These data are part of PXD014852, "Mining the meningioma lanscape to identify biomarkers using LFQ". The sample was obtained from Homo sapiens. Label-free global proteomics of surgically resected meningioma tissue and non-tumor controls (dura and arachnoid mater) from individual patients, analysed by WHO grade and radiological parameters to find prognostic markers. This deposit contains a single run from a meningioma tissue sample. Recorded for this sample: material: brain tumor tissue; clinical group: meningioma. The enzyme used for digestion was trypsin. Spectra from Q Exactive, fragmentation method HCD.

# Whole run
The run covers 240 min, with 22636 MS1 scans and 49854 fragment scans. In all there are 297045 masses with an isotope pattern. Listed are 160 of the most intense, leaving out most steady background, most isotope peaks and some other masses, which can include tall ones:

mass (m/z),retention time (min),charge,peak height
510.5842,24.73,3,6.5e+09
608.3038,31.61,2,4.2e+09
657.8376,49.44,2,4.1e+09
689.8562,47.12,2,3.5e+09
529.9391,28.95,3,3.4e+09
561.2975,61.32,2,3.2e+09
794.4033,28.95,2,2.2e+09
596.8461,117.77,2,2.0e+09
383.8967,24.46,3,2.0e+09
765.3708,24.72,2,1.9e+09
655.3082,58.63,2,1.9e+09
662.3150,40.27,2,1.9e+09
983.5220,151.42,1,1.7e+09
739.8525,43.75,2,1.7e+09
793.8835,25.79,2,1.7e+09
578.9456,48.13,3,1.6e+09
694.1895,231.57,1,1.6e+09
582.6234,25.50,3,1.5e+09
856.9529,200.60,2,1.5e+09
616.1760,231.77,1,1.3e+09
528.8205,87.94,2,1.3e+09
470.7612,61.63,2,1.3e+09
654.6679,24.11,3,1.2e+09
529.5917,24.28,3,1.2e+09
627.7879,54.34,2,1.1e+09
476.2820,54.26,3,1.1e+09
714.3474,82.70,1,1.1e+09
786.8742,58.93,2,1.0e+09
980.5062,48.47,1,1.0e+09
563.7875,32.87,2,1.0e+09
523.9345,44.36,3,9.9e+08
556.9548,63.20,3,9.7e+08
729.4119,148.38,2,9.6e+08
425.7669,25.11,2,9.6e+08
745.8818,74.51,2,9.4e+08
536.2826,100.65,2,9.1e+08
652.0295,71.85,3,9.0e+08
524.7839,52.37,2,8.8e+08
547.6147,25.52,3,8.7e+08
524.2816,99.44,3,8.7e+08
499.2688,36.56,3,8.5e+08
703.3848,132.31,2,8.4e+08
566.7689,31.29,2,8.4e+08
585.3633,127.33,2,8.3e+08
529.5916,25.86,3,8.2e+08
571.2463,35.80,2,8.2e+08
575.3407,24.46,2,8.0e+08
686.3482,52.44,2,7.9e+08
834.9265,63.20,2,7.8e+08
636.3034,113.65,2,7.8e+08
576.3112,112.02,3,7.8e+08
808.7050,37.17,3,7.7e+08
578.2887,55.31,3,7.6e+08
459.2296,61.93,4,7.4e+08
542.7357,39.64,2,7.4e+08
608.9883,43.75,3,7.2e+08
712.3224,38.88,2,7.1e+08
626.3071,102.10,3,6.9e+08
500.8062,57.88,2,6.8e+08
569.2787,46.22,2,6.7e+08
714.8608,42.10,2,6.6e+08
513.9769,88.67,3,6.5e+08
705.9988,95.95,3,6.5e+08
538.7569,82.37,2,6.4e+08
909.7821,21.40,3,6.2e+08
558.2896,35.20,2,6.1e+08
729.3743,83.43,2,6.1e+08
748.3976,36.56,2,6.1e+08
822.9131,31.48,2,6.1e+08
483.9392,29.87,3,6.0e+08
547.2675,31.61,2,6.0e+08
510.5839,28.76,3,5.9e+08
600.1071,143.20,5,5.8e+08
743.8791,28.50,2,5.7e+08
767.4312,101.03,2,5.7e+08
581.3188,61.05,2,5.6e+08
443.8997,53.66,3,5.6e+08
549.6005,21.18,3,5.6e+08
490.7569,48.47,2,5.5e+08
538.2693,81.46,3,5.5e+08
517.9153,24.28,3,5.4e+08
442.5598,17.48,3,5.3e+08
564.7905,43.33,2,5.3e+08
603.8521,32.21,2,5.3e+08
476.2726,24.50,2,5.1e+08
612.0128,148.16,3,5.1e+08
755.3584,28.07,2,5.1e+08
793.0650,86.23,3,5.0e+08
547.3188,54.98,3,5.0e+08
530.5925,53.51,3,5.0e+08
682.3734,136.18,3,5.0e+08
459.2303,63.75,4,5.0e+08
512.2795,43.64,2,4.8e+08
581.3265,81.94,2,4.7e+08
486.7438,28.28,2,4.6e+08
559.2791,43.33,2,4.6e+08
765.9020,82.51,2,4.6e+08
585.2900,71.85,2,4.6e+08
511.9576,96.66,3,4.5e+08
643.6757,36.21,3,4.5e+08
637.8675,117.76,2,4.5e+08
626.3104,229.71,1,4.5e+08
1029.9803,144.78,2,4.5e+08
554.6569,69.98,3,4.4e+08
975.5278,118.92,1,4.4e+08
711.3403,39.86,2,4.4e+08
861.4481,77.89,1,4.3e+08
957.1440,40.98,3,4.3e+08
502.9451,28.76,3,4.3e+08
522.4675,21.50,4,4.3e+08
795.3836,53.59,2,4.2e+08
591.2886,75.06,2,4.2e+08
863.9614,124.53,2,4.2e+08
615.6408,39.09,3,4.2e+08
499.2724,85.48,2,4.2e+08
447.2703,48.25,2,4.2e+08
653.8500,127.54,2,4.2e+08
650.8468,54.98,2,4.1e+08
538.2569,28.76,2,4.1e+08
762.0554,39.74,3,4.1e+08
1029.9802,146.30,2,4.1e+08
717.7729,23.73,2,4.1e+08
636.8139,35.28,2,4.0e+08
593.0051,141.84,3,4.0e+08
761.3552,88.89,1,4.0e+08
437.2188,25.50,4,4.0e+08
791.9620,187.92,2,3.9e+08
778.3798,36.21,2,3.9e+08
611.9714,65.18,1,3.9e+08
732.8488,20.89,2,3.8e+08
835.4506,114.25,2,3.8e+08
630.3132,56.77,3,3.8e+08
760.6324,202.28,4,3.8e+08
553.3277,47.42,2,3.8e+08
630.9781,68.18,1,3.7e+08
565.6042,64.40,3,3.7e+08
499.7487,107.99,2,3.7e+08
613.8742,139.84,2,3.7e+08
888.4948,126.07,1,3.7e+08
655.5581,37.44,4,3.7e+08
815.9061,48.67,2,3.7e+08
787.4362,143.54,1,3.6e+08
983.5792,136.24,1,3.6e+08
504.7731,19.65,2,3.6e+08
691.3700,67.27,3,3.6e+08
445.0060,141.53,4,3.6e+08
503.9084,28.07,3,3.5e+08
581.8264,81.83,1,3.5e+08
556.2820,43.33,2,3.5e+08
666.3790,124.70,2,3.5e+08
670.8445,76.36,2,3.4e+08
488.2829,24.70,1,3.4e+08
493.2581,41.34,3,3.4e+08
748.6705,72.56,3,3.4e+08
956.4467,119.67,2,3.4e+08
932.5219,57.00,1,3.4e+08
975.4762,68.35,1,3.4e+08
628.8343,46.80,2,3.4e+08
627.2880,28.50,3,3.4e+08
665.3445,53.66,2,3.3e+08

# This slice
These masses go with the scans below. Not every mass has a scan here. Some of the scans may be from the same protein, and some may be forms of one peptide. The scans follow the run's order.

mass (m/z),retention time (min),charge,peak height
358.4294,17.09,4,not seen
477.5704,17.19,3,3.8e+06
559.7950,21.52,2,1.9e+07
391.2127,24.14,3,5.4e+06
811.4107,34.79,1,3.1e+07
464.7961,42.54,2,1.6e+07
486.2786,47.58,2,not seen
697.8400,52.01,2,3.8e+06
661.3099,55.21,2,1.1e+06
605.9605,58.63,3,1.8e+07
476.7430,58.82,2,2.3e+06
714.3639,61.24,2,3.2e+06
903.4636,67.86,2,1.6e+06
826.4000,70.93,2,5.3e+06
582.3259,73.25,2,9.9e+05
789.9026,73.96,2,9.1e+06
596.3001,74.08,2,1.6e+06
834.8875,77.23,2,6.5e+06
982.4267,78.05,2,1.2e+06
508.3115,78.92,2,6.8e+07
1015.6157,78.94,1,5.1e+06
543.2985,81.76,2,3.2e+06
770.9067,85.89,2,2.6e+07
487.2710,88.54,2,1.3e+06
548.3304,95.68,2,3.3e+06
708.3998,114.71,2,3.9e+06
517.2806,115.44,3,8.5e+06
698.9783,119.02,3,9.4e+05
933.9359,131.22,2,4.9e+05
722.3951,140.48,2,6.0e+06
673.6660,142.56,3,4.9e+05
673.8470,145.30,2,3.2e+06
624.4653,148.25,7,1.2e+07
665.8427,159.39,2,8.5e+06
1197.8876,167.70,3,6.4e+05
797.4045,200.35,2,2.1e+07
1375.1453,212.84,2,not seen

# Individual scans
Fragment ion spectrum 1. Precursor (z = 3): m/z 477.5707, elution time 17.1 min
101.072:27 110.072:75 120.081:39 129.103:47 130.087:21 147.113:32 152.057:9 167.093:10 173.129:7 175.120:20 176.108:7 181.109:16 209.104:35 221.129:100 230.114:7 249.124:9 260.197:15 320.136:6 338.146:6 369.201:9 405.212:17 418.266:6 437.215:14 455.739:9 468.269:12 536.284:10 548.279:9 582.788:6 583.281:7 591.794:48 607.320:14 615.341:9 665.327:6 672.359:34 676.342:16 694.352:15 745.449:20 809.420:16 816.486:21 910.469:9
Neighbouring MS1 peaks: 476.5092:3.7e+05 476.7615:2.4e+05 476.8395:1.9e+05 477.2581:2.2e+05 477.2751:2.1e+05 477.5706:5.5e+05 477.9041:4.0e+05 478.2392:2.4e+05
Proposed sequence: TFSGQTHGFVH(cam)R
Chance of being right: 90%
Protein: Carboxymethylenebutenolidase homolog (CMBL, Q96DG6)
Identified fragments:
- y1 +R, 175.120
- y2 +H(cam), 369.201
- y3 +V, 468.269
- y4 +F, 615.341
- y5 +G, 672.359
- y6 +H, 809.420
- y6^2+, 405.212
- y7 +T, 910.469
- y7^2+, 455.739
- y9^2+ +GQ, 548.279
- y10^2+ +S, 591.794
- y11^2+ +F, 665.327
- b2 +TF, 249.124
- y10-H2O^2+, 582.788
- y10-NH3^2+, 583.281
- a2, 221.129
- int(QT), 230.114
- imm. Q, 101.072
- imm. H, 110.072
- imm. F, 120.081

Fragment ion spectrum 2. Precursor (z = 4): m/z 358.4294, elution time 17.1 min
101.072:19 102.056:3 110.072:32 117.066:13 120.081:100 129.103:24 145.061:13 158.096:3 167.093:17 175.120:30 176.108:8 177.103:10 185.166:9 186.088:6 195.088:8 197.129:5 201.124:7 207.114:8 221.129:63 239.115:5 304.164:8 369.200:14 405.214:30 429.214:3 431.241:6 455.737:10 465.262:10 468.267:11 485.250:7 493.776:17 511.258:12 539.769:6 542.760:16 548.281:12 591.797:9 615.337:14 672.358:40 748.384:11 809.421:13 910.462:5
Same neutral mass as scan 1, at another charge and at about the same time. Recurring here: that scan's y4, y5, y6, y6^2+, y7, y7^2+, y9^2+ and y10^2+.
Proposed sequence: TFSGQTHGFVH(cam)R
Chance of being right: 90%
Protein: Carboxymethylenebutenolidase homolog (CMBL, Q96DG6)
Identified fragments:
- y1 +R, 175.120
- y2 +H(cam), 369.200
- y3 +V, 468.267
- y4 +F, 615.337
- y5 +G, 672.358
- y6 +H, 809.421
- y6^2+, 405.214
- y7 +T, 910.462
- y7^2+, 455.737
- y7^3+, 304.164
- y9^2+ +GQ, 548.281
- y10^2+ +S, 591.797
- y8-NH3^2+, 511.258
- y9-NH3^2+, 539.769
- a2, 221.129
- int(SG-CO), 117.066
- int(SG), 145.061
- int(HG-CO), 167.093
- int(GQ), 186.088
- int(HG), 195.088
- int(TH), 239.115
- imm. Q, 101.072
- imm. H, 110.072
- imm. F, 120.081

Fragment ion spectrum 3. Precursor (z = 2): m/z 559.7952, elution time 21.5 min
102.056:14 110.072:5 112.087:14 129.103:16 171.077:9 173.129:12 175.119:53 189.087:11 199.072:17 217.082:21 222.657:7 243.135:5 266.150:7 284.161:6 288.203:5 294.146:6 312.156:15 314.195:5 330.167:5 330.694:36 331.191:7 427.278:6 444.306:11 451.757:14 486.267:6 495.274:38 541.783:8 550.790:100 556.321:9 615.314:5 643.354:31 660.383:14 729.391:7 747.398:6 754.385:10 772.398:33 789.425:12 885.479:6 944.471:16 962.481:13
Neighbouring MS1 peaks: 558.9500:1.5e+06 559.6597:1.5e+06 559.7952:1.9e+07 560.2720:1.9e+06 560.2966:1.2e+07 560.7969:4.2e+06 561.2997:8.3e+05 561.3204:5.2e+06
Proposed sequence: no confident match

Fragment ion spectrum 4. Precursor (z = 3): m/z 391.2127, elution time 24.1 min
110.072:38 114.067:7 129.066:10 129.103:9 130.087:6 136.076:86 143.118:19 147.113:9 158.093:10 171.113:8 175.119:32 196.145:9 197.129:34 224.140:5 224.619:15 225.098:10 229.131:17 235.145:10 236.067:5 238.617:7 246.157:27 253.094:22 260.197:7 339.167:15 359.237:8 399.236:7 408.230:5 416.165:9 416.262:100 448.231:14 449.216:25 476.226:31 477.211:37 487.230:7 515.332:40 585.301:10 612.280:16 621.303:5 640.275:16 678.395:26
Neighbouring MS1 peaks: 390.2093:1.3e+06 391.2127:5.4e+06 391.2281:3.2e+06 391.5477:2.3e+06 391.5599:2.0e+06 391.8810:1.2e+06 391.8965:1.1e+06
Proposed sequence: QIDHYVGIAR
Chance of being right: 99%
Protein: Reticulon-3 (RTN3, O95197)
Identified fragments:
- y1 +R, 175.119
- y2 +A, 246.157
- y3 +I, 359.237
- y4 +G, 416.262
- y5 +V, 515.332
- y6 +Y, 678.395
- y7^2+ +H, 408.230
- y1-NH3, 158.093
- y2-NH3, 229.131
- y4-NH3, 399.236
- b2-H2O, 224.140
- b3-H2O, 339.167
- b4-H2O, 476.226
- b4-NH3, 477.211
- b4-H2O^2+, 238.617
- b5-NH3, 640.275
- int(GI-CO), 143.118
- int(GI), 171.113
- int(DH-CO), 225.098
- int(DH), 253.094
- imm. H, 110.072
- imm. Y, 136.076

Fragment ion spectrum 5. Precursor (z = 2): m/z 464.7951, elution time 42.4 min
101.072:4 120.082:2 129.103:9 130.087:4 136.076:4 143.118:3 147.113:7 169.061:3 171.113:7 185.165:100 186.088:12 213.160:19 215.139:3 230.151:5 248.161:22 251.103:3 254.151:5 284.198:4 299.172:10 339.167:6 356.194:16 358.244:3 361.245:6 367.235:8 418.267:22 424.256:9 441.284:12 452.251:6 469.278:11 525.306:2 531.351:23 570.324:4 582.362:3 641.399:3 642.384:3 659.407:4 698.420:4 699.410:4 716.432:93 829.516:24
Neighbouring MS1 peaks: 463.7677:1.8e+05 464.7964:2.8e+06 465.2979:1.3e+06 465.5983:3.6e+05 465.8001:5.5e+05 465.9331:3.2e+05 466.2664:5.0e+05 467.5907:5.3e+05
Proposed sequence: VLGQLGITK
Chance of being right: 99%
Protein: Alpha-1-antitrypsin (SERPINA1, P01009)
Identified fragments:
- y1 +K, 147.113
- y2 +T, 248.161
- y3 +I, 361.245
- y4 +G, 418.267
- y5 +L, 531.351
- y6 +Q, 659.407
- y7 +G, 716.432
- y8 +L, 829.516
- b2 +VL, 213.160
- y1-H2O, 129.103
- y1-NH3, 130.087
- y2-H2O, 230.151
- y6-H2O, 641.399
- y6-NH3, 642.384
- y7-H2O, 698.420
- y7-NH3, 699.410
- a2, 185.165
- int(LG-CO), 143.118
- int(LG), 171.113
- int(GQ), 186.088
- int(IT), 215.139
- int(LGI), 284.198
- int(LGQ), 299.172
- int(GQLG), 356.194
- imm. Q, 101.072

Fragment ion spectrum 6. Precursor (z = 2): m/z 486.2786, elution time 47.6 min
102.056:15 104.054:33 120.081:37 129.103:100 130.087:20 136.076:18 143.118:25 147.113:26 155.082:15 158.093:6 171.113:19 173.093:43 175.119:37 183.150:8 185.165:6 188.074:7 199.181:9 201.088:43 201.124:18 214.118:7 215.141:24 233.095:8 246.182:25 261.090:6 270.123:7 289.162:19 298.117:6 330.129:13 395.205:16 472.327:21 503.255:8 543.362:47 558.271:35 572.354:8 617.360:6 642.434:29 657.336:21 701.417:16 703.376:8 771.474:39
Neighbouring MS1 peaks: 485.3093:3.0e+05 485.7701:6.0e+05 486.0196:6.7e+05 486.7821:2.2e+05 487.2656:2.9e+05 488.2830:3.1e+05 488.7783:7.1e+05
Proposed sequence: AEEVAALIR
Chance of being right: 99%
Protein: Pre-mRNA-processing-splicing factor 8 (PRPF8, Q6P2Q9)
Identified fragments:
- y1 +R, 175.119
- y4 +ALI, 472.327
- y5 +A, 543.362
- y6 +V, 642.434
- y7 +E, 771.474
- b2 +AE, 201.088
- b3 +E, 330.129
- y1-NH3, 158.093
- a2, 173.093
- imm. E, 102.056

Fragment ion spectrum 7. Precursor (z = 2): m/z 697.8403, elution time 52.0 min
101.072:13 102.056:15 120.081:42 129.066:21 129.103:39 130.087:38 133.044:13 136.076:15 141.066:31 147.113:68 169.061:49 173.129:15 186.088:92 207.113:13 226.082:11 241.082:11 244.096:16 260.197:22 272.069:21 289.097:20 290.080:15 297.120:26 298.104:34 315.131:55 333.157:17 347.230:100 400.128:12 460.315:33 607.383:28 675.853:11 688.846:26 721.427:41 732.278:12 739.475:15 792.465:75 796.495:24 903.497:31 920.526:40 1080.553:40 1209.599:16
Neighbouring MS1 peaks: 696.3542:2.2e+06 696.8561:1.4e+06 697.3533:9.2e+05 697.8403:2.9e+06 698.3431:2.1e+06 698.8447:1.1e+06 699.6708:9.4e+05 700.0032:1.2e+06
Proposed sequence: ANEC(cam)QANFISIK
Chance of being right: 99%
Protein: Transitional endoplasmic reticulum ATPase (VCP, P55072)
Identified fragments:
- y1 +K, 147.113
- y2 +I, 260.197
- y3 +S, 347.230
- y4 +I, 460.315
- y5 +F, 607.383
- y6 +N, 721.427
- y7 +A, 792.465
- y8 +Q, 920.526
- y9 +C(cam), 1080.553
- y10 +E, 1209.599
- b2 +AN, 186.088
- b3 +E, 315.131
- y1-H2O, 129.103
- y1-NH3, 130.087
- y8-NH3, 903.497
- b2-NH3, 169.061
- b3-H2O, 297.120
- b3-NH3, 298.104
- int(EC(cam)-H2O), 272.069
- int(C(cam)Q), 289.097
- int(EC(cam)), 290.080
- int(ANF), 333.157
- imm. Q, 101.072
- imm. E, 102.056
- imm. F, 120.081
- imm. C(cam), 133.044

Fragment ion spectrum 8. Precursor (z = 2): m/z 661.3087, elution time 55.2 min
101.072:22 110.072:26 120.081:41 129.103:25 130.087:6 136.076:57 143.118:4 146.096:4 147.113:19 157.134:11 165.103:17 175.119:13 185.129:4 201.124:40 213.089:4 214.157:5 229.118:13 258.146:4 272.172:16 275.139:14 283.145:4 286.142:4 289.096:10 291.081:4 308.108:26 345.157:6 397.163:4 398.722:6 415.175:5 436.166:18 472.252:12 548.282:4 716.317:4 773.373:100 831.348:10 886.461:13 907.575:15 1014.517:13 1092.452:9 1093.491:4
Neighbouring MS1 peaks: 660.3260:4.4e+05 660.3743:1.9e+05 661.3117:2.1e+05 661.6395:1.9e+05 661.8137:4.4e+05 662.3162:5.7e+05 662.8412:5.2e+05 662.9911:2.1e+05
Proposed sequence: FC(cam)QIPC(cam)LNGGR
Chance of being right: 65%
Protein: Latent-transforming growth factor beta-binding protein 2 (LTBP2, Q14767), if the peptide is right
Identified fragments:
- y1 +R, 175.119
- y7, 773.373
- y8 +I, 886.461
- y9 +Q, 1014.517
- b2 +FC(cam), 308.108
- b3 +Q, 436.166
- imm. Q, 101.072
- imm. F, 120.081

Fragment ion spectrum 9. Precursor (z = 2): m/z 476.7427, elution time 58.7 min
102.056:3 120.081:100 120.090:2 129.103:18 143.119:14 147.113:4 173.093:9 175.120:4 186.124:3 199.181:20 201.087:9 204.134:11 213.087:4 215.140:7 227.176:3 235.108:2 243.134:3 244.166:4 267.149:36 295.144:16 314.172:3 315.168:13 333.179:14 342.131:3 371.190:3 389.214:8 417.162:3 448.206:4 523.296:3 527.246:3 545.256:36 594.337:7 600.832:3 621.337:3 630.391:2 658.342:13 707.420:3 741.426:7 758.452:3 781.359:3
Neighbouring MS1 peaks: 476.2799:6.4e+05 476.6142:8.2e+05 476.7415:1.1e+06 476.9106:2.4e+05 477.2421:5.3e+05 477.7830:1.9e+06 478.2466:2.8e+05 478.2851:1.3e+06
Proposed sequence: FFLPDEGK
Chance of being right: 99%
Protein: Alpha-1-antitrypsin (SERPINA1, P01009)
Identified fragments:
- y1 +K, 147.113
- y2 +G, 204.134
- y3 +E, 333.179
- y4 +D, 448.206
- y5 +P, 545.256
- y6 +L, 658.342
- b2 +FF, 295.144
- y1-H2O, 129.103
- y2-H2O, 186.124
- y3-H2O, 315.168
- y5-H2O, 527.246
- a2, 267.149
- int(PD), 213.087
- int(PDE), 342.131
- imm. E, 102.056
- imm. F, 120.081

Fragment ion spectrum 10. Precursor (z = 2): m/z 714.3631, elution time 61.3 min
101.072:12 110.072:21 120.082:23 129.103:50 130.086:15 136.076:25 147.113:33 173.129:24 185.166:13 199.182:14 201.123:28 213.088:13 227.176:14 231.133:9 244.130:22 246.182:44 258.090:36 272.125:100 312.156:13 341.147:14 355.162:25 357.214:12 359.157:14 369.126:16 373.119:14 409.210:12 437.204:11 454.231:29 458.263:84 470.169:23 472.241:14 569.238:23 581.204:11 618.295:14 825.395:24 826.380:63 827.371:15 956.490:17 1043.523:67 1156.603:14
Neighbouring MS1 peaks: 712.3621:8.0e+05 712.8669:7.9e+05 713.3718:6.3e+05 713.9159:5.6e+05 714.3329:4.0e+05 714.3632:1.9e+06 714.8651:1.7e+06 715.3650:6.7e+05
Proposed sequence: GDVISIQPC(cam)PDVK
Chance of being right: 99%
Protein: Transitional endoplasmic reticulum ATPase (VCP, P55072)
Identified fragments:
- y1 +K, 147.113
- y2 +V, 246.182
- y4 +PD, 458.263
- y5 +C(cam), 618.295
- y8 +IQP, 956.490
- y9 +S, 1043.523
- y10 +I, 1156.603
- b3 +GDV, 272.125
- b5 +IS, 472.241
- y1-H2O, 129.103
- y1-NH3, 130.086
- y7-H2O, 825.395
- y7-NH3, 826.380
- b5-H2O, 454.231
- a3, 244.130
- int(IS-CO), 173.129
- int(IS), 201.123
- int(PD), 213.088
- int(PC(cam)), 258.090
- int(PDV), 312.156
- int(C(cam)PD), 373.119
- int(PC(cam)PD), 470.169
- int(PC(cam)PDV), 569.238
- imm. Q, 101.072

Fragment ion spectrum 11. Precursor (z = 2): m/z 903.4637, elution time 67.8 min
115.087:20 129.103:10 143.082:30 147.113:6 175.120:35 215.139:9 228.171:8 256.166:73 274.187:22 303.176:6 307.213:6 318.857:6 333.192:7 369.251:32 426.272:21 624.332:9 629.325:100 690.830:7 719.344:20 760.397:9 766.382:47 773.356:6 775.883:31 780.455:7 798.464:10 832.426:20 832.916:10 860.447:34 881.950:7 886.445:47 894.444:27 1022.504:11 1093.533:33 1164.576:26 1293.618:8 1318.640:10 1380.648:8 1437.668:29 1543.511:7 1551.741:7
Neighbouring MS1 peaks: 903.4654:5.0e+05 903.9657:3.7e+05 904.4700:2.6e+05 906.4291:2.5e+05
Proposed sequence: (carb)-VILGSEAAQQHPEEVR
Chance of being right: 90%
Protein: Dipeptidyl peptidase 3 (DPP3, Q9NY33)
Identified fragments:
- y1 +R, 175.120
- y2 +V, 274.187
- y5 +PEE, 629.325
- y6 +H, 766.382
- y7 +Q, 894.444
- y8 +Q, 1022.504
- y9 +A, 1093.533
- y10 +A, 1164.576
- y11 +E, 1293.618
- y12 +S, 1380.648
- y12^2+, 690.830
- y13 +G, 1437.668
- y13^2+, 719.344
- y14^2+ +L, 775.883
- y15^2+ +I, 832.426
- b1 +(carb)-V, 143.082
- b2 +I, 256.166
- b3 +L, 369.251
- b4 +G, 426.272
- b6-H2O, 624.332
- a1, 115.087
- a2, 228.171

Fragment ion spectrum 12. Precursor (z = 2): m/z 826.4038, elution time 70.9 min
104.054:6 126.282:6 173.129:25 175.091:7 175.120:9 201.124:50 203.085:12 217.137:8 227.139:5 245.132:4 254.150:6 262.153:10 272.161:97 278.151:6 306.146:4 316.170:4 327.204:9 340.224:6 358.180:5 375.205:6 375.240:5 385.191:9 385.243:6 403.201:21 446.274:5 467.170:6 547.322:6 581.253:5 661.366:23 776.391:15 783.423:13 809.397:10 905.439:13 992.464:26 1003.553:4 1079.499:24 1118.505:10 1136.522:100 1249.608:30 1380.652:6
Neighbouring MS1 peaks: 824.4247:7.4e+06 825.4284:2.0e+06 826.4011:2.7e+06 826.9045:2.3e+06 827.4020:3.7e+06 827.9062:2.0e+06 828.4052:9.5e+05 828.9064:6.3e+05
Proposed sequence: SLAMLGSSEDNTALSR
Chance of being right: 99%
Protein: Sorting nexin-1 (SNX1, Q13596)
Identified fragments:
- y1 +R, 175.120
- y2 +S, 262.153
- y3 +L, 375.240
- y4 +A, 446.274
- y5 +T, 547.322
- y6 +N, 661.366
- y7 +D, 776.391
- y8 +E, 905.439
- y9 +S, 992.464
- y10 +S, 1079.499
- y11 +G, 1136.522
- y12 +L, 1249.608
- y13 +M, 1380.652
- b2 +SL, 201.124
- b3 +A, 272.161
- b4 +M, 403.201
- y11-H2O, 1118.505
- b3-H2O, 254.150
- b4-H2O, 385.191
- a2, 173.129
- a4, 375.205
- int(AM-CO), 175.091
- int(AM), 203.085
- int(ML-CO), 217.137
- int(ML), 245.132
- int(LAM), 316.170
- imm. M, 104.054

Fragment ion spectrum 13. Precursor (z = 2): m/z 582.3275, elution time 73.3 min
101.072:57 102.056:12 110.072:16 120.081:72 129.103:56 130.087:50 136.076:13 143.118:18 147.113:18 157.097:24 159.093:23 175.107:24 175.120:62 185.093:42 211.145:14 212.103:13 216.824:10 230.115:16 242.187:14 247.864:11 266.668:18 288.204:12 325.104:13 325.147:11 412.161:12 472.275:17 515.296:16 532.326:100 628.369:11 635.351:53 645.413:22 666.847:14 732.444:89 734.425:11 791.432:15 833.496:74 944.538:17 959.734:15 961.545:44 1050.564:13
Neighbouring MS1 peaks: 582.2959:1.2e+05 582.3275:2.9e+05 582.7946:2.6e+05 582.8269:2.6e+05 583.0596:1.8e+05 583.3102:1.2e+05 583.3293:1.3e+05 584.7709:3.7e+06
Proposed sequence: TTQTSLPLFR
Chance of being right: 99%
Protein: Sorting nexin-1 (SNX1, Q13596)
Identified fragments:
- y1 +R, 175.120
- y4 +PLF, 532.326
- y5 +L, 645.413
- y6 +S, 732.444
- y7 +T, 833.496
- y8 +Q, 961.545
- y4-NH3, 515.296
- y8-H2O^2+, 472.275
- b2-H2O, 185.093
- a2, 175.107
- int(LP), 211.145
- int(TQ-H2O), 212.103
- int(TQ), 230.115
- imm. Q, 101.072
- imm. F, 120.081

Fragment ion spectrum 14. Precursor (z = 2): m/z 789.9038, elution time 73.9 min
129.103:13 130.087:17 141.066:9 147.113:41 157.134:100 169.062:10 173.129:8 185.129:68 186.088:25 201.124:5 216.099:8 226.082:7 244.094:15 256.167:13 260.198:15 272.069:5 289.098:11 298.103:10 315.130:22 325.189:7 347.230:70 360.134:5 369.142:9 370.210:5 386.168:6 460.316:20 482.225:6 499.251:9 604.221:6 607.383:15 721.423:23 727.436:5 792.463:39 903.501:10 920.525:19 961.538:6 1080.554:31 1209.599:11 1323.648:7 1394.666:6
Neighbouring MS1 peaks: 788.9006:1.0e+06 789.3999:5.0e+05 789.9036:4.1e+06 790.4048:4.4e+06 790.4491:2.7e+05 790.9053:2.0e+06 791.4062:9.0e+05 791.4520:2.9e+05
Compared with scan 7, the neutral mass is about 184.13 Da heavier. Recurring here: that scan's y3, y4, y5, y6, y7, y8, y9 and y10. Shifted by that mass: that scan's b2 to 370.210 (b4 here), b3 to 499.251 (b5 here).
Proposed sequence: AIANEC(cam)QANFISIK
Chance of being right: 99%
Protein: Transitional endoplasmic reticulum ATPase (VCP, P55072)
Identified fragments:
- y1 +K, 147.113
- y2 +I, 260.198
- y3 +S, 347.230
- y4 +I, 460.316
- y5 +F, 607.383
- y6 +N, 721.423
- y7 +A, 792.463
- y8 +Q, 920.525
- y9 +C(cam), 1080.554
- y10 +E, 1209.599
- y11 +N, 1323.648
- y12 +A, 1394.666
- b2 +AI, 185.129
- b3 +A, 256.167
- b4 +N, 370.210
- b5 +E, 499.251
- y1-H2O, 129.103
- y1-NH3, 130.087
- y8-NH3, 903.501
- b5-NH3, 482.225
- a2, 157.134
- int(IS-CO), 173.129
- int(AN), 186.088
- int(IS), 201.124
- int(NE-CO), 216.099
- int(NE-H2O), 226.082
- int(NE), 244.094
- int(C(cam)Q), 289.098
- int(ANE), 315.130
- int(C(cam)QA), 360.134

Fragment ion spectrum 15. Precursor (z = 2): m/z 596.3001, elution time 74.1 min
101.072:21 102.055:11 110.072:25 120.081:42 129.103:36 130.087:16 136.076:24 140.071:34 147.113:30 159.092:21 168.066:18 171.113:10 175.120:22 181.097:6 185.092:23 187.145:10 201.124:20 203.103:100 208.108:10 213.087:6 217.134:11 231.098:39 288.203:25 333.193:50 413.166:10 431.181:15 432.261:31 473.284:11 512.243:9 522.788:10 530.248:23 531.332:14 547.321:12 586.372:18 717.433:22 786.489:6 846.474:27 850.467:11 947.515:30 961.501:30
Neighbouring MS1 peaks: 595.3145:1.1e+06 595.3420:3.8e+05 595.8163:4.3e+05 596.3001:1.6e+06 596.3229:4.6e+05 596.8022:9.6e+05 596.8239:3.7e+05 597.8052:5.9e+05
Proposed sequence: TEDDSLVVWK
Chance of being right: 99%
Protein: Serine/threonine-protein kinase Nek9 (NEK9, Q8TD19)
Identified fragments:
- y1 +K, 147.113
- y2 +W, 333.193
- y3 +V, 432.261
- y4 +V, 531.332
- y7 +DSL, 846.474
- y8 +D, 961.501
- b2 +TE, 231.098
- y1-H2O, 129.103
- y1-NH3, 130.087
- b2-H2O, 213.087
- a2, 203.103
- int(SL), 201.124
- int(DDSL), 431.181
- imm. E, 102.055
- imm. W, 159.092

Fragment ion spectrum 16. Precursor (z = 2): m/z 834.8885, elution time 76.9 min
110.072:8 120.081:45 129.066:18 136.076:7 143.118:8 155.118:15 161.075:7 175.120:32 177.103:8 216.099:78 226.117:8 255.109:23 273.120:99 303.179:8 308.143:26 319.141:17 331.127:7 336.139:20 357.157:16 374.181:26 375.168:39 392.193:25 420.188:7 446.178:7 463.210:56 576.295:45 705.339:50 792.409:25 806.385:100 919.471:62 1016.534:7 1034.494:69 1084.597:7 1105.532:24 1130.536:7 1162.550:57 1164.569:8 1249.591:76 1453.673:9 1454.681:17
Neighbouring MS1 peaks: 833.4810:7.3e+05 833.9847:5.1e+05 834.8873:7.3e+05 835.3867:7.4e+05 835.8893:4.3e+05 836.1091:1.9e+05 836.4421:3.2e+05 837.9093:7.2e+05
Proposed sequence: TNGFSGADLTEIC(cam)QR
Chance of being right: 99%
Protein: Transitional endoplasmic reticulum ATPase (VCP, P55072)
Identified fragments:
- y1 +R, 175.120
- y2 +Q, 303.179
- y3 +C(cam), 463.210
- y4 +I, 576.295
- y5 +E, 705.339
- y6 +T, 806.385
- y7 +L, 919.471
- y8 +D, 1034.494
- y9 +A, 1105.532
- y10 +G, 1162.550
- y11 +S, 1249.591
- y13 +GF, 1453.673
- b2 +TN, 216.099
- b3 +G, 273.120
- b4 +F, 420.188
- y3-NH3, 446.178
- b3-H2O, 255.109
- a4, 392.193
- int(GA), 129.066
- int(NGF), 319.141
- int(SGAD), 331.127
- imm. F, 120.081

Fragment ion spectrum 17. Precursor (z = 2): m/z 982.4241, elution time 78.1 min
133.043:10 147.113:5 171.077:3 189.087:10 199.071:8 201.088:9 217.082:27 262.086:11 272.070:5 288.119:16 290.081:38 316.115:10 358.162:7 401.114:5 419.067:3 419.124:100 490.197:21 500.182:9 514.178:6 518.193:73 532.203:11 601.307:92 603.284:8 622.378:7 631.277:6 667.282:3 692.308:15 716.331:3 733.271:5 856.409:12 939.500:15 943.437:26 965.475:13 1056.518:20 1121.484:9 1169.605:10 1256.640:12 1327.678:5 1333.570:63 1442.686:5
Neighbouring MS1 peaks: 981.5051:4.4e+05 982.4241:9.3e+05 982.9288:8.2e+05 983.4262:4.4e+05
Proposed sequence: C(cam)EEVIPDEEFDPQNSR
Chance of being right: 90%
Protein: Latent-transforming growth factor beta-binding protein 2 (LTBP2, Q14767)
Identified fragments:
- y5, 601.307
- y6 +D, 716.331
- y9 +EEF, 1121.484
- y11 +PD, 1333.570
- y11^2+, 667.282
- b2 +C(cam)E, 290.081
- b3 +E, 419.124
- b4 +V, 518.193
- b5 +I, 631.277
- b2-H2O, 272.070
- b3-H2O, 401.114
- b4-H2O, 500.182
- a1, 133.043
- a2, 262.086
- a4, 490.197
- a5, 603.284
- int(EEV), 358.162
- int(PDEEFD), 733.271

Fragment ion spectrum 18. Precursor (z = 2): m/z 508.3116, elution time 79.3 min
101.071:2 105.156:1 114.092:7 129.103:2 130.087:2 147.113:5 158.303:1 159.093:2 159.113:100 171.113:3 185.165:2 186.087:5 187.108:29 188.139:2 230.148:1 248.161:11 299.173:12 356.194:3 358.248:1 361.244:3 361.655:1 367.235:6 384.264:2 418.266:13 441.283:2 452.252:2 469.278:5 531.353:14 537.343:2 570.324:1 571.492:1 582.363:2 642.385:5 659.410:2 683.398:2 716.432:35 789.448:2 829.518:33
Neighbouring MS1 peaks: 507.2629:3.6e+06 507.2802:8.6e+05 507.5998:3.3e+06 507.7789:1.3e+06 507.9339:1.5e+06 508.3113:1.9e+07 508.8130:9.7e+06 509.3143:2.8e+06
Against scan 5, this peptide measures about 87.03 Da heavier. Shared peaks include scan 5's y1, y2, y3, y4, y5, y6, y7 and y8.
Proposed sequence: SVLGQLGITK
Chance of being right: 99%
Protein: Alpha-1-antitrypsin (SERPINA1, P01009)
Identified fragments:
- y1 +K, 147.113
- y2 +T, 248.161
- y3 +I, 361.244
- y4 +G, 418.266
- y5 +L, 531.353
- y6 +Q, 659.410
- y7 +G, 716.432
- y8 +L, 829.518
- b2 +SV, 187.108
- y1-H2O, 129.103
- y1-NH3, 130.087
- y2-H2O, 230.148
- y6-NH3, 642.385
- a2, 159.113
- int(LG), 171.113
- int(GQ), 186.087
- int(LGQ), 299.173
- int(GQLG), 356.194
- imm. Q, 101.071

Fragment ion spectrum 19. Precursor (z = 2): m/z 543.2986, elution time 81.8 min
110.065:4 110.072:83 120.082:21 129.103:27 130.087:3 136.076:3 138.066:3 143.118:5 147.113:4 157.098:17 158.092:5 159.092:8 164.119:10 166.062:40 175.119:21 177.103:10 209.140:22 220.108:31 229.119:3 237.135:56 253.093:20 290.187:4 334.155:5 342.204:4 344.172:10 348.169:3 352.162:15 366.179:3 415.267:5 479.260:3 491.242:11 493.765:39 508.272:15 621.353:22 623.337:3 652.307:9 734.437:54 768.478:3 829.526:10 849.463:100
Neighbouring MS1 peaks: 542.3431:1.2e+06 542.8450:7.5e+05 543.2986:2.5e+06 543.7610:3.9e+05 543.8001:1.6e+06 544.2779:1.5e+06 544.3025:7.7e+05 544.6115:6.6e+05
Proposed sequence: VHDLIFWR
Chance of being right: 99%
Protein: Reticulon-3 (RTN3, O95197)
Identified fragments:
- y1 +R, 175.119
- y3 +FW, 508.272
- y4 +I, 621.353
- y5 +L, 734.437
- y6 +D, 849.463
- y7^2+ +H, 493.765
- b2 +VH, 237.135
- b3 +D, 352.162
- y1-NH3, 158.092
- y2-NH3, 344.172
- y3-NH3, 491.242
- b3-H2O, 334.155
- a2, 209.140
- int(DL), 229.119
- int(HD), 253.093
- int(DLI), 342.204
- int(HDL), 366.179
- int(HDLI), 479.260
- imm. H, 110.072
- imm. F, 120.082
- imm. W, 159.092

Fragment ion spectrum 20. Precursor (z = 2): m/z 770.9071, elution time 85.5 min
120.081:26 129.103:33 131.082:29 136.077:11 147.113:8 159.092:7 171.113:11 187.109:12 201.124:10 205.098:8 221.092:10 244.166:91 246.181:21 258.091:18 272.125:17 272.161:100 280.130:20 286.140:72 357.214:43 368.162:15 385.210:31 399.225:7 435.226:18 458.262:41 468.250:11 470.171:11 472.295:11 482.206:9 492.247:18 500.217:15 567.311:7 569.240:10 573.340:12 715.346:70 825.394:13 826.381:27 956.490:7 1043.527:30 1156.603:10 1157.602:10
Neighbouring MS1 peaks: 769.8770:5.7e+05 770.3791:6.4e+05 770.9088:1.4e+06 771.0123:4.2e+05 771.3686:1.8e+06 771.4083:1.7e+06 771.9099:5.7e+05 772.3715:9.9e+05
Relative to scan 10, the neutral mass is about 113.09 Da heavier. Recurring here: scan 10's y1, y2, y4, y8, y9 and y10. Shifted by that mass: scan 10's b3 to 385.210 (b4 here).
Proposed sequence: LGDVISIQPC(cam)PDVK
Chance of being right: 99%
Protein: Transitional endoplasmic reticulum ATPase (VCP, P55072)
Identified fragments:
- y1 +K, 147.113
- y2 +V, 246.181
- y4 +PD, 458.262
- y6 +PC(cam), 715.346
- y8 +IQ, 956.490
- y9 +S, 1043.527
- y10 +I, 1156.603
- b2 +LG, 171.113
- b3 +D, 286.140
- b4 +V, 385.210
- y1-H2O, 129.103
- y7-H2O, 825.394
- y7-NH3, 826.381
- b6-H2O, 567.311
- a4, 357.214
- int(GDV), 272.125
- int(PC(cam)PD), 470.171
- int(PC(cam)PDV), 569.240
- y10 M+1, 1157.602

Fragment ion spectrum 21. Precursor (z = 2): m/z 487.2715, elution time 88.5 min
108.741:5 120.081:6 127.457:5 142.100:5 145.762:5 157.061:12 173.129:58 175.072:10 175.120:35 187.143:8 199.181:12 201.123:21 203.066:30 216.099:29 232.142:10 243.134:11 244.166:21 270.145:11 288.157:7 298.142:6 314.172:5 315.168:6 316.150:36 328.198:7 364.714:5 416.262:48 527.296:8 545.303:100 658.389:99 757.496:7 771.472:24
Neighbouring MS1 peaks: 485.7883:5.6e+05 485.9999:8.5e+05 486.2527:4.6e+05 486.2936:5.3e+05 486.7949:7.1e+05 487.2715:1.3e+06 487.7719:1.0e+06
Proposed sequence: SDILEALGR
Chance of being right: 99%
Protein: Periostin (POSTN, Q15063)
Identified fragments:
- y1 +R, 175.120
- y2 +G, 232.142
- y4 +AL, 416.262
- y5 +E, 545.303
- y6 +L, 658.389
- y7 +I, 771.472
- b2 +SD, 203.066
- b3 +I, 316.150
- y3-NH3, 328.198
- y5-H2O, 527.296
- b3-H2O, 298.142
- a2, 175.072
- a3, 288.157
- int(LE), 243.134
- int(LEA), 314.172

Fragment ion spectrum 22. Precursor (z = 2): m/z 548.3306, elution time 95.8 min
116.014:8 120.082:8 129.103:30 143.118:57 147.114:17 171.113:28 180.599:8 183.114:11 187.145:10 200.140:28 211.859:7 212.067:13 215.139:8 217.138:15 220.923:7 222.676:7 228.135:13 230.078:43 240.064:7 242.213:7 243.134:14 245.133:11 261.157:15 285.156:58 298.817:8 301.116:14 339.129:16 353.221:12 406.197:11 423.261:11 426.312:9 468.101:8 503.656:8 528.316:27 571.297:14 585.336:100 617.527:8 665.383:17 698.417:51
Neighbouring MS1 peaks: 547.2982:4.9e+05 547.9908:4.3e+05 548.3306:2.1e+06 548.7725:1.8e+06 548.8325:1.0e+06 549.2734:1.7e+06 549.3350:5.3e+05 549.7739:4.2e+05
Proposed sequence: GINLLGGPLGGK
Chance of being right: 99%
Protein: Serine/threonine-protein kinase Nek9 (NEK9, Q8TD19)
Identified fragments:
- y1 +K, 147.114
- y3 +GG, 261.157
- y6 +GPL, 528.316
- y7 +G, 585.336
- y8 +L, 698.417
- b2 +GI, 171.113
- b3 +N, 285.156
- y1-H2O, 129.103
- a2, 143.118
- int(IN-CO), 200.140
- int(IN), 228.135

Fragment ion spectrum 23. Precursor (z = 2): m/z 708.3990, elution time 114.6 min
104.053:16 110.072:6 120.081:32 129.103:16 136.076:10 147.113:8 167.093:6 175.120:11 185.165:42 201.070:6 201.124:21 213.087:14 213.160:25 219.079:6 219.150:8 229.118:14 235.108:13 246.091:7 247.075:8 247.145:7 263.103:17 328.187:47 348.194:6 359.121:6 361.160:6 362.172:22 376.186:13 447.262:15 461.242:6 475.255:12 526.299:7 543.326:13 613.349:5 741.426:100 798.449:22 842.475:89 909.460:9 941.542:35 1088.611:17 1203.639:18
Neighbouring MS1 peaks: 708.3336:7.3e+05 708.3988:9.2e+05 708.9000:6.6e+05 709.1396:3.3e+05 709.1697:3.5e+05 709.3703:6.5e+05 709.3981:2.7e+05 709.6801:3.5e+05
Proposed sequence: VLDFVTPTPLGTR
Chance of being right: 99%
Protein: Thioredoxin reductase 1, cytoplasmic (TXNRD1, Q16881)
Identified fragments:
- y1 +R, 175.120
- y5, 543.326
- y7 +PT, 741.426
- y8 +T, 842.475
- y9 +V, 941.542
- y10 +F, 1088.611
- y11 +D, 1203.639
- b2 +VL, 213.160
- b3 +D, 328.187
- b4 +F, 475.255
- y5-NH3, 526.299
- a2, 185.165
- a4, 447.262
- int(VT), 201.124
- int(FV-CO), 219.150
- int(LD), 229.118
- int(DF-CO), 235.108
- int(FV), 247.145
- int(DF), 263.103
- int(FVT), 348.194
- int(DFV), 362.172
- int(LDF), 376.186
- imm. F, 120.081

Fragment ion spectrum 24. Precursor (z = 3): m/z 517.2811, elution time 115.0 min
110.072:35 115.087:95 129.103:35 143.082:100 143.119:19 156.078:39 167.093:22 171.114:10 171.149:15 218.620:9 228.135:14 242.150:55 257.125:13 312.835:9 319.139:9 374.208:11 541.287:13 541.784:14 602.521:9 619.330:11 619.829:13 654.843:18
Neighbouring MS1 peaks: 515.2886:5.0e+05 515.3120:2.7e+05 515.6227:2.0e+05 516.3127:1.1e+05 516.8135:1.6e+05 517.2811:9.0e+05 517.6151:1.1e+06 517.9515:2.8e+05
Proposed sequence: not identified

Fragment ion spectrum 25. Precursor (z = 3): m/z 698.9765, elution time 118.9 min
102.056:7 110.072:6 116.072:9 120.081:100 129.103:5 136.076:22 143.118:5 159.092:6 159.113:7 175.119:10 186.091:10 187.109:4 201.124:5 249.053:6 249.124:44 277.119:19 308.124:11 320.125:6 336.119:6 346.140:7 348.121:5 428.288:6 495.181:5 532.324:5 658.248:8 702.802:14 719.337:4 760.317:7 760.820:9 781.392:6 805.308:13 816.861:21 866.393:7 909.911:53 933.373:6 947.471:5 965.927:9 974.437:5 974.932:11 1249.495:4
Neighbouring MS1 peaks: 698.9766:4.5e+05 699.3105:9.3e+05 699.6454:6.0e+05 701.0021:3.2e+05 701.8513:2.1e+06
Proposed sequence: FESVLDREWQFYC(cam)C(cam)R
Chance of being right: 99%
Protein: Dermatopontin (DPT, Q07507)
Identified fragments:
- y1 +R, 175.119
- y3 +C(cam)C(cam), 495.181
- y4 +Y, 658.248
- y5 +F, 805.308
- y6 +Q, 933.373
- y9^2+ +REW, 702.802
- y10^2+ +D, 760.317
- y11^2+ +L, 816.861
- y12^2+ +V, 866.393
- y13^2+ +S, 909.911
- y14^2+ +E, 974.437
- b2 +FE, 277.119
- b3-H2O, 346.140
- a2, 249.124
- int(SV-CO), 159.113
- int(SV), 187.109
- imm. E, 102.056
- imm. F, 120.081
- imm. Y, 136.076
- imm. W, 159.092
- y10^2+ M+1, 760.820
- y14^2+ M+1, 974.932

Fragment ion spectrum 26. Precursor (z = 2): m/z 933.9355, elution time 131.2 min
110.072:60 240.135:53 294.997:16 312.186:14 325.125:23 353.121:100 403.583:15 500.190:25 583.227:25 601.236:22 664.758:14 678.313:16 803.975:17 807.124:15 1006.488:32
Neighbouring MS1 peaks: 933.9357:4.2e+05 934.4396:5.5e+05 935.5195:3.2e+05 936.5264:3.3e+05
Proposed sequence: (carb)-DGHFTLFAPTNEAFEK
Chance of being right: 40%
Protein: Periostin (POSTN, Q15063), if the peptide is right
Identified fragments:
- y9, 1006.488
- b3 +(carb)-DGH, 353.121
- b4 +F, 500.190
- b5 +T, 601.236
- b5-H2O, 583.227
- b12-H2O^2+, 678.313
- a3, 325.125
- imm. H, 110.072

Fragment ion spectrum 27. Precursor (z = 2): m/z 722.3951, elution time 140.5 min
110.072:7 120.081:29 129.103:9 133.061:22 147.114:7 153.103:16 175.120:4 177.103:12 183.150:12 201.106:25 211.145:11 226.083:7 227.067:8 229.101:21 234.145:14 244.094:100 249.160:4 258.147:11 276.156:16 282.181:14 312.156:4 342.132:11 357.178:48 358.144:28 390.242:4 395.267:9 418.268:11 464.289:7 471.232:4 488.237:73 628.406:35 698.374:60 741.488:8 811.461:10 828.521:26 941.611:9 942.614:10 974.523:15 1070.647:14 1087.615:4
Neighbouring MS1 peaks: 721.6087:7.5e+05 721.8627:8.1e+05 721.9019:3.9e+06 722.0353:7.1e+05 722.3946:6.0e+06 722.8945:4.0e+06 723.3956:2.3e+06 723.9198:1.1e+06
Proposed sequence: DQLIYIPLPDEK
Chance of being right: 99%
Protein: Transitional endoplasmic reticulum ATPase (VCP, P55072)
Identified fragments:
- y1 +K, 147.114
- y2 +E, 276.156
- y4 +PD, 488.237
- y6 +PL, 698.374
- y7 +I, 811.461
- y8 +Y, 974.523
- y9 +I, 1087.615
- b2 +DQ, 244.094
- b3 +L, 357.178
- y1-H2O, 129.103
- y2-H2O, 258.147
- b2-H2O, 226.083
- b2-NH3, 227.067
- int(IP-CO), 183.150
- int(IP), 211.145
- int(PDE), 342.132
- int(LIY), 390.242

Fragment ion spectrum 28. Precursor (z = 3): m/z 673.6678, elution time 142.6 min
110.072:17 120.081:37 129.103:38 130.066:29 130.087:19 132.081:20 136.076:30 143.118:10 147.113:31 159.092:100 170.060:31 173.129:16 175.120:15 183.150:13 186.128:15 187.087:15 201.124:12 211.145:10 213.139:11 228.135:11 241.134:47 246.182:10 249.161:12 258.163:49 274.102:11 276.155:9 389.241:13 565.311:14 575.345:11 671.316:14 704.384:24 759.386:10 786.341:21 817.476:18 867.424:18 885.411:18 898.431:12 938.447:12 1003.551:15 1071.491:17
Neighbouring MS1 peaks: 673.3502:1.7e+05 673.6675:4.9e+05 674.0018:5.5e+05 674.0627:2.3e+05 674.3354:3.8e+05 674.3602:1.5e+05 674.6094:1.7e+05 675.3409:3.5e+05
Proposed sequence: WVTDGFSSLKDYWSTVK
Chance of being right: 90%
Protein: Apolipoprotein C-III (APOC3, P02656)
Identified fragments:
- y1 +K, 147.113
- y2 +V, 246.182
- y7, 898.431
- y13^2+, 759.386
- y15^2+ +TD, 867.424
- y1-H2O, 129.103
- y1-NH3, 130.087
- a2, 258.163
- int(TDG), 274.102
- imm. F, 120.081
- imm. Y, 136.076
- imm. W, 159.092

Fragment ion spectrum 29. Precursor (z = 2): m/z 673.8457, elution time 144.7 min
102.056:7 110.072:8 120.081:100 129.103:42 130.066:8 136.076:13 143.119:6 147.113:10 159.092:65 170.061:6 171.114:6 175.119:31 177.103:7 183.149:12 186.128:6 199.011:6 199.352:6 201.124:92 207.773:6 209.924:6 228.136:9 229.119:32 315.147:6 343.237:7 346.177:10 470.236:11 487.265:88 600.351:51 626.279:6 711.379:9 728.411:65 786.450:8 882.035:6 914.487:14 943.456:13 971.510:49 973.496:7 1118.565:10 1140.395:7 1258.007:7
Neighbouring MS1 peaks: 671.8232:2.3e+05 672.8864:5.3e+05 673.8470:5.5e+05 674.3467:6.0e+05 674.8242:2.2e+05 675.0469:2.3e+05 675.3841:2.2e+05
Proposed sequence: DIFGWQLPNTR
Chance of being right: 99%
Protein: Carboxymethylenebutenolidase homolog (CMBL, Q96DG6)
Identified fragments:
- y1 +R, 175.119
- y4 +PNT, 487.265
- y5 +L, 600.351
- y6 +Q, 728.411
- y7 +W, 914.487
- y8 +G, 971.510
- y9 +F, 1118.565
- b2 +DI, 229.119
- y4-NH3, 470.236
- y6-NH3, 711.379
- a2, 201.124
- int(WQ), 315.147
- imm. F, 120.081
- imm. W, 159.092

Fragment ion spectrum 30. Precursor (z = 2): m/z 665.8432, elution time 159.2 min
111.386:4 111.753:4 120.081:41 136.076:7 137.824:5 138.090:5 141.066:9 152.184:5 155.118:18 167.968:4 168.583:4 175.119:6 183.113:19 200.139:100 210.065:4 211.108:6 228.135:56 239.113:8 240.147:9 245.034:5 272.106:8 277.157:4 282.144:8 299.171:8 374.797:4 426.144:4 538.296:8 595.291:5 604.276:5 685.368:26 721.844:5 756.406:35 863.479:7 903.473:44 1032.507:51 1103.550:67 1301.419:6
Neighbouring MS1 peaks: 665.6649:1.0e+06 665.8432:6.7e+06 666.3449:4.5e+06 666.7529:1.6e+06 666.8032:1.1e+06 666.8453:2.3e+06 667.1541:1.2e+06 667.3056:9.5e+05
Proposed sequence: NLAEFAFSLYR
Chance of being right: 99%
Protein: Alpha-1-antitrypsin (SERPINA1, P01009)
Identified fragments:
- y1 +R, 175.119
- y4 +SLY, 538.296
- y5 +F, 685.368
- y6 +A, 756.406
- y7 +F, 903.473
- y8 +E, 1032.507
- y9 +A, 1103.550
- b2 +NL, 228.135
- b3 +A, 299.171
- b2-NH3, 211.108
- b3-NH3, 282.144
- a2, 200.139
- int(LY), 277.157
- imm. F, 120.081
- imm. Y, 136.076

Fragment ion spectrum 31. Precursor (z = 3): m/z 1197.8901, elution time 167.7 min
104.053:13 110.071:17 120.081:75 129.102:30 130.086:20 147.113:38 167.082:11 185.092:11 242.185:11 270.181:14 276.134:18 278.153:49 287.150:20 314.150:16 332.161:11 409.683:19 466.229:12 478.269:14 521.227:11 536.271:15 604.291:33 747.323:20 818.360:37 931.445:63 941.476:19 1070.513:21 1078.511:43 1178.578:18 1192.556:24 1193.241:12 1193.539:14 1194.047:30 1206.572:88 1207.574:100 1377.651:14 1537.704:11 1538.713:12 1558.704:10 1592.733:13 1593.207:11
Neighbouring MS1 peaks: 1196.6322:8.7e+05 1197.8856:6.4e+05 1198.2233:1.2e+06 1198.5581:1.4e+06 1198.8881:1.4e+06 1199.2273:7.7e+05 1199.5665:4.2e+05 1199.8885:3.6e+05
Proposed sequence: (cam)-FRC(cam)PEALFQPSFLGMESC(cam)GIHETTFNSIMK
Chance of being right: 40%
Protein: Actin, cytoplasmic 2 (ACTG1, P63261) (or a close relative), if the peptide is right
Identified fragments:
- y1 +K, 147.113
- y2 +M, 278.153
- y4 +SI, 478.269
- y8, 941.476
- y9 +E, 1070.513
- y10 +H, 1207.574
- y10^2+, 604.291
- y21^2+, 1193.539
- b3 +(cam)-FRC(cam), 521.227
- b5 +PE, 747.323
- b6 +A, 818.360
- b6^2+, 409.683
- b7 +L, 931.445
- b7^2+, 466.229
- b8 +F, 1078.511
- b9 +Q, 1206.572
- y1-H2O, 129.102
- y1-NH3, 130.086
- a9, 1178.578
- int(PS-H2O), 167.082
- int(PS), 185.092
- int(FQ), 276.134
- int(PSF-H2O), 314.150
- int(PSF), 332.161
- imm. M, 104.053
- imm. H, 110.071
- imm. F, 120.081
- y21^2+ M+1, 1194.047

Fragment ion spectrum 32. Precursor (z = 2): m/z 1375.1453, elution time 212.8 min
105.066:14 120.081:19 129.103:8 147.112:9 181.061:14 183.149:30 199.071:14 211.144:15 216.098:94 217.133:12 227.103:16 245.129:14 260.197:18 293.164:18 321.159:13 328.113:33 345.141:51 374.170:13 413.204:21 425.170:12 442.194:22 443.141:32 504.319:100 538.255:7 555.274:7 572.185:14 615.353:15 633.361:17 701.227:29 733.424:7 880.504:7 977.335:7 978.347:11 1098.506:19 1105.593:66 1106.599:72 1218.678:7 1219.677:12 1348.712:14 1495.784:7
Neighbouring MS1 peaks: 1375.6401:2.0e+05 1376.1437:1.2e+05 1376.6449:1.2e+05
Proposed sequence: SQEPLPDDDEEFELPEFVEPFLK
Chance of being right: 90%
Protein: Pre-mRNA-processing-splicing factor 8 (PRPF8, Q6P2Q9)
Identified fragments:
- y1 +K, 147.112
- y2 +L, 260.197
- y4 +PF, 504.319
- y5 +E, 633.361
- y9, 1105.593
- y10 +L, 1218.678
- b2 +SQ, 216.098
- b3 +E, 345.141
- b4 +P, 442.194
- b5 +L, 555.274
- y1-H2O, 129.103
- y5-H2O, 615.353
- b2-NH3, 199.071
- b3-NH3, 328.113
- b4-NH3, 425.170
- b5-NH3, 538.255
- int(PL-CO), 183.149
- int(PL), 211.144
- int(PF-CO), 217.133
- int(EP), 227.103
- int(PF), 245.129
- int(PEF), 374.170
- int(PDDD), 443.141
- int(PDDDE), 572.185
- int(PDDDEE), 701.227
- imm. F, 120.081
- y9 M+1, 1106.599

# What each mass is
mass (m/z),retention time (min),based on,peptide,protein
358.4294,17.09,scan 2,TFSGQTHGFVH(cam)R,CMBL
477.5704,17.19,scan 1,TFSGQTHGFVH(cam)R,CMBL
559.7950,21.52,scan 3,unlabelled,-
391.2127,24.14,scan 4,QIDHYVGIAR,RTN3
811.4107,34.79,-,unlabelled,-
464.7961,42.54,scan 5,VLGQLGITK,SERPINA1
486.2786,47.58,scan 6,AEEVAALIR,PRPF8
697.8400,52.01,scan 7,ANEC(cam)QANFISIK,VCP
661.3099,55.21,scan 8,FC(cam)QIPC(cam)LNGGR (uncertain),"LTBP2, if the peptide is right"
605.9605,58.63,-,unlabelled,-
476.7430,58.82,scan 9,FFLPDEGK,SERPINA1
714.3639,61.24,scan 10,GDVISIQPC(cam)PDVK,VCP
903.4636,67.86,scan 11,(carb)-VILGSEAAQQHPEEVR,DPP3
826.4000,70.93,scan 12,SLAMLGSSEDNTALSR,SNX1
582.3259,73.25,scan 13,TTQTSLPLFR,SNX1
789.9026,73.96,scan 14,AIANEC(cam)QANFISIK,VCP
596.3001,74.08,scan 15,TEDDSLVVWK,NEK9
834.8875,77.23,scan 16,TNGFSGADLTEIC(cam)QR,VCP
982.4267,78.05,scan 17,C(cam)EEVIPDEEFDPQNSR,LTBP2
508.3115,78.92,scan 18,SVLGQLGITK,SERPINA1
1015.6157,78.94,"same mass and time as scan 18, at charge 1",SVLGQLGITK,SERPINA1
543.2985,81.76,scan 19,VHDLIFWR,RTN3
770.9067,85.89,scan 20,LGDVISIQPC(cam)PDVK,VCP
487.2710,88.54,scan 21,SDILEALGR,POSTN
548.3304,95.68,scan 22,GINLLGGPLGGK,NEK9
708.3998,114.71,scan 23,VLDFVTPTPLGTR,TXNRD1
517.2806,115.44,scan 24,unlabelled,-
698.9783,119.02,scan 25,FESVLDREWQFYC(cam)C(cam)R,DPT
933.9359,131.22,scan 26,(carb)-DGHFTLFAPTNEAFEK (only a guess),"POSTN, if the peptide is right"
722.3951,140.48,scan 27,DQLIYIPLPDEK,VCP
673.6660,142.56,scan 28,WVTDGFSSLKDYWSTVK,APOC3
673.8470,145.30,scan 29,DIFGWQLPNTR,CMBL
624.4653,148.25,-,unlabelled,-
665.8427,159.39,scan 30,NLAEFAFSLYR,SERPINA1
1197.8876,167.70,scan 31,(cam)-FRC(cam)PEALFQPSFLGMESC(cam)GIHETTFNSIMK (only a guess),"ACTG1 (or a close relative), if the peptide is right"
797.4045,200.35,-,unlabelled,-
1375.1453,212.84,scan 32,SQEPLPDDDEEFELPEFVEPFLK,PRPF8

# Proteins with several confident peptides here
- Scans 1, 2 and 29: 2 peptides of Carboxymethylenebutenolidase homolog (CMBL, Q96DG6). These scans cover residues 50-60 and 206-217 of its 245 residues.
- Scans 4 and 19: 2 peptides of Reticulon-3 (RTN3, O95197). These scans cover residues 844-851 and 1000-1009 of its 1032 residues.
- Scans 5, 9, 18 and 30: 4 peptides of Alpha-1-antitrypsin (SERPINA1, P01009). These scans cover residues 53-63, 276-283 and 325-334 of its 418 residues.
- Scans 6 and 32: 2 peptides of Pre-mRNA-processing-splicing factor 8 (PRPF8, Q6P2Q9). These scans cover residues 367-389 and 1842-1850 of its 2335 residues.
- Scans 7, 10, 14, 16, 20 and 27: 6 peptides of Transitional endoplasmic reticulum ATPase (VCP, P55072). These scans cover residues 96-109, 530-543, 640-651 and 679-693 of its 806 residues.
- Scans 12 and 13: 2 peptides of Sorting nexin-1 (SNX1, Q13596). These scans cover residues 168-177 and 350-365 of its 522 residues.
- Scans 15 and 22: 2 peptides of Serine/threonine-protein kinase Nek9 (NEK9, Q8TD19). These scans cover residues 72-81 and 639-650 of its 979 residues.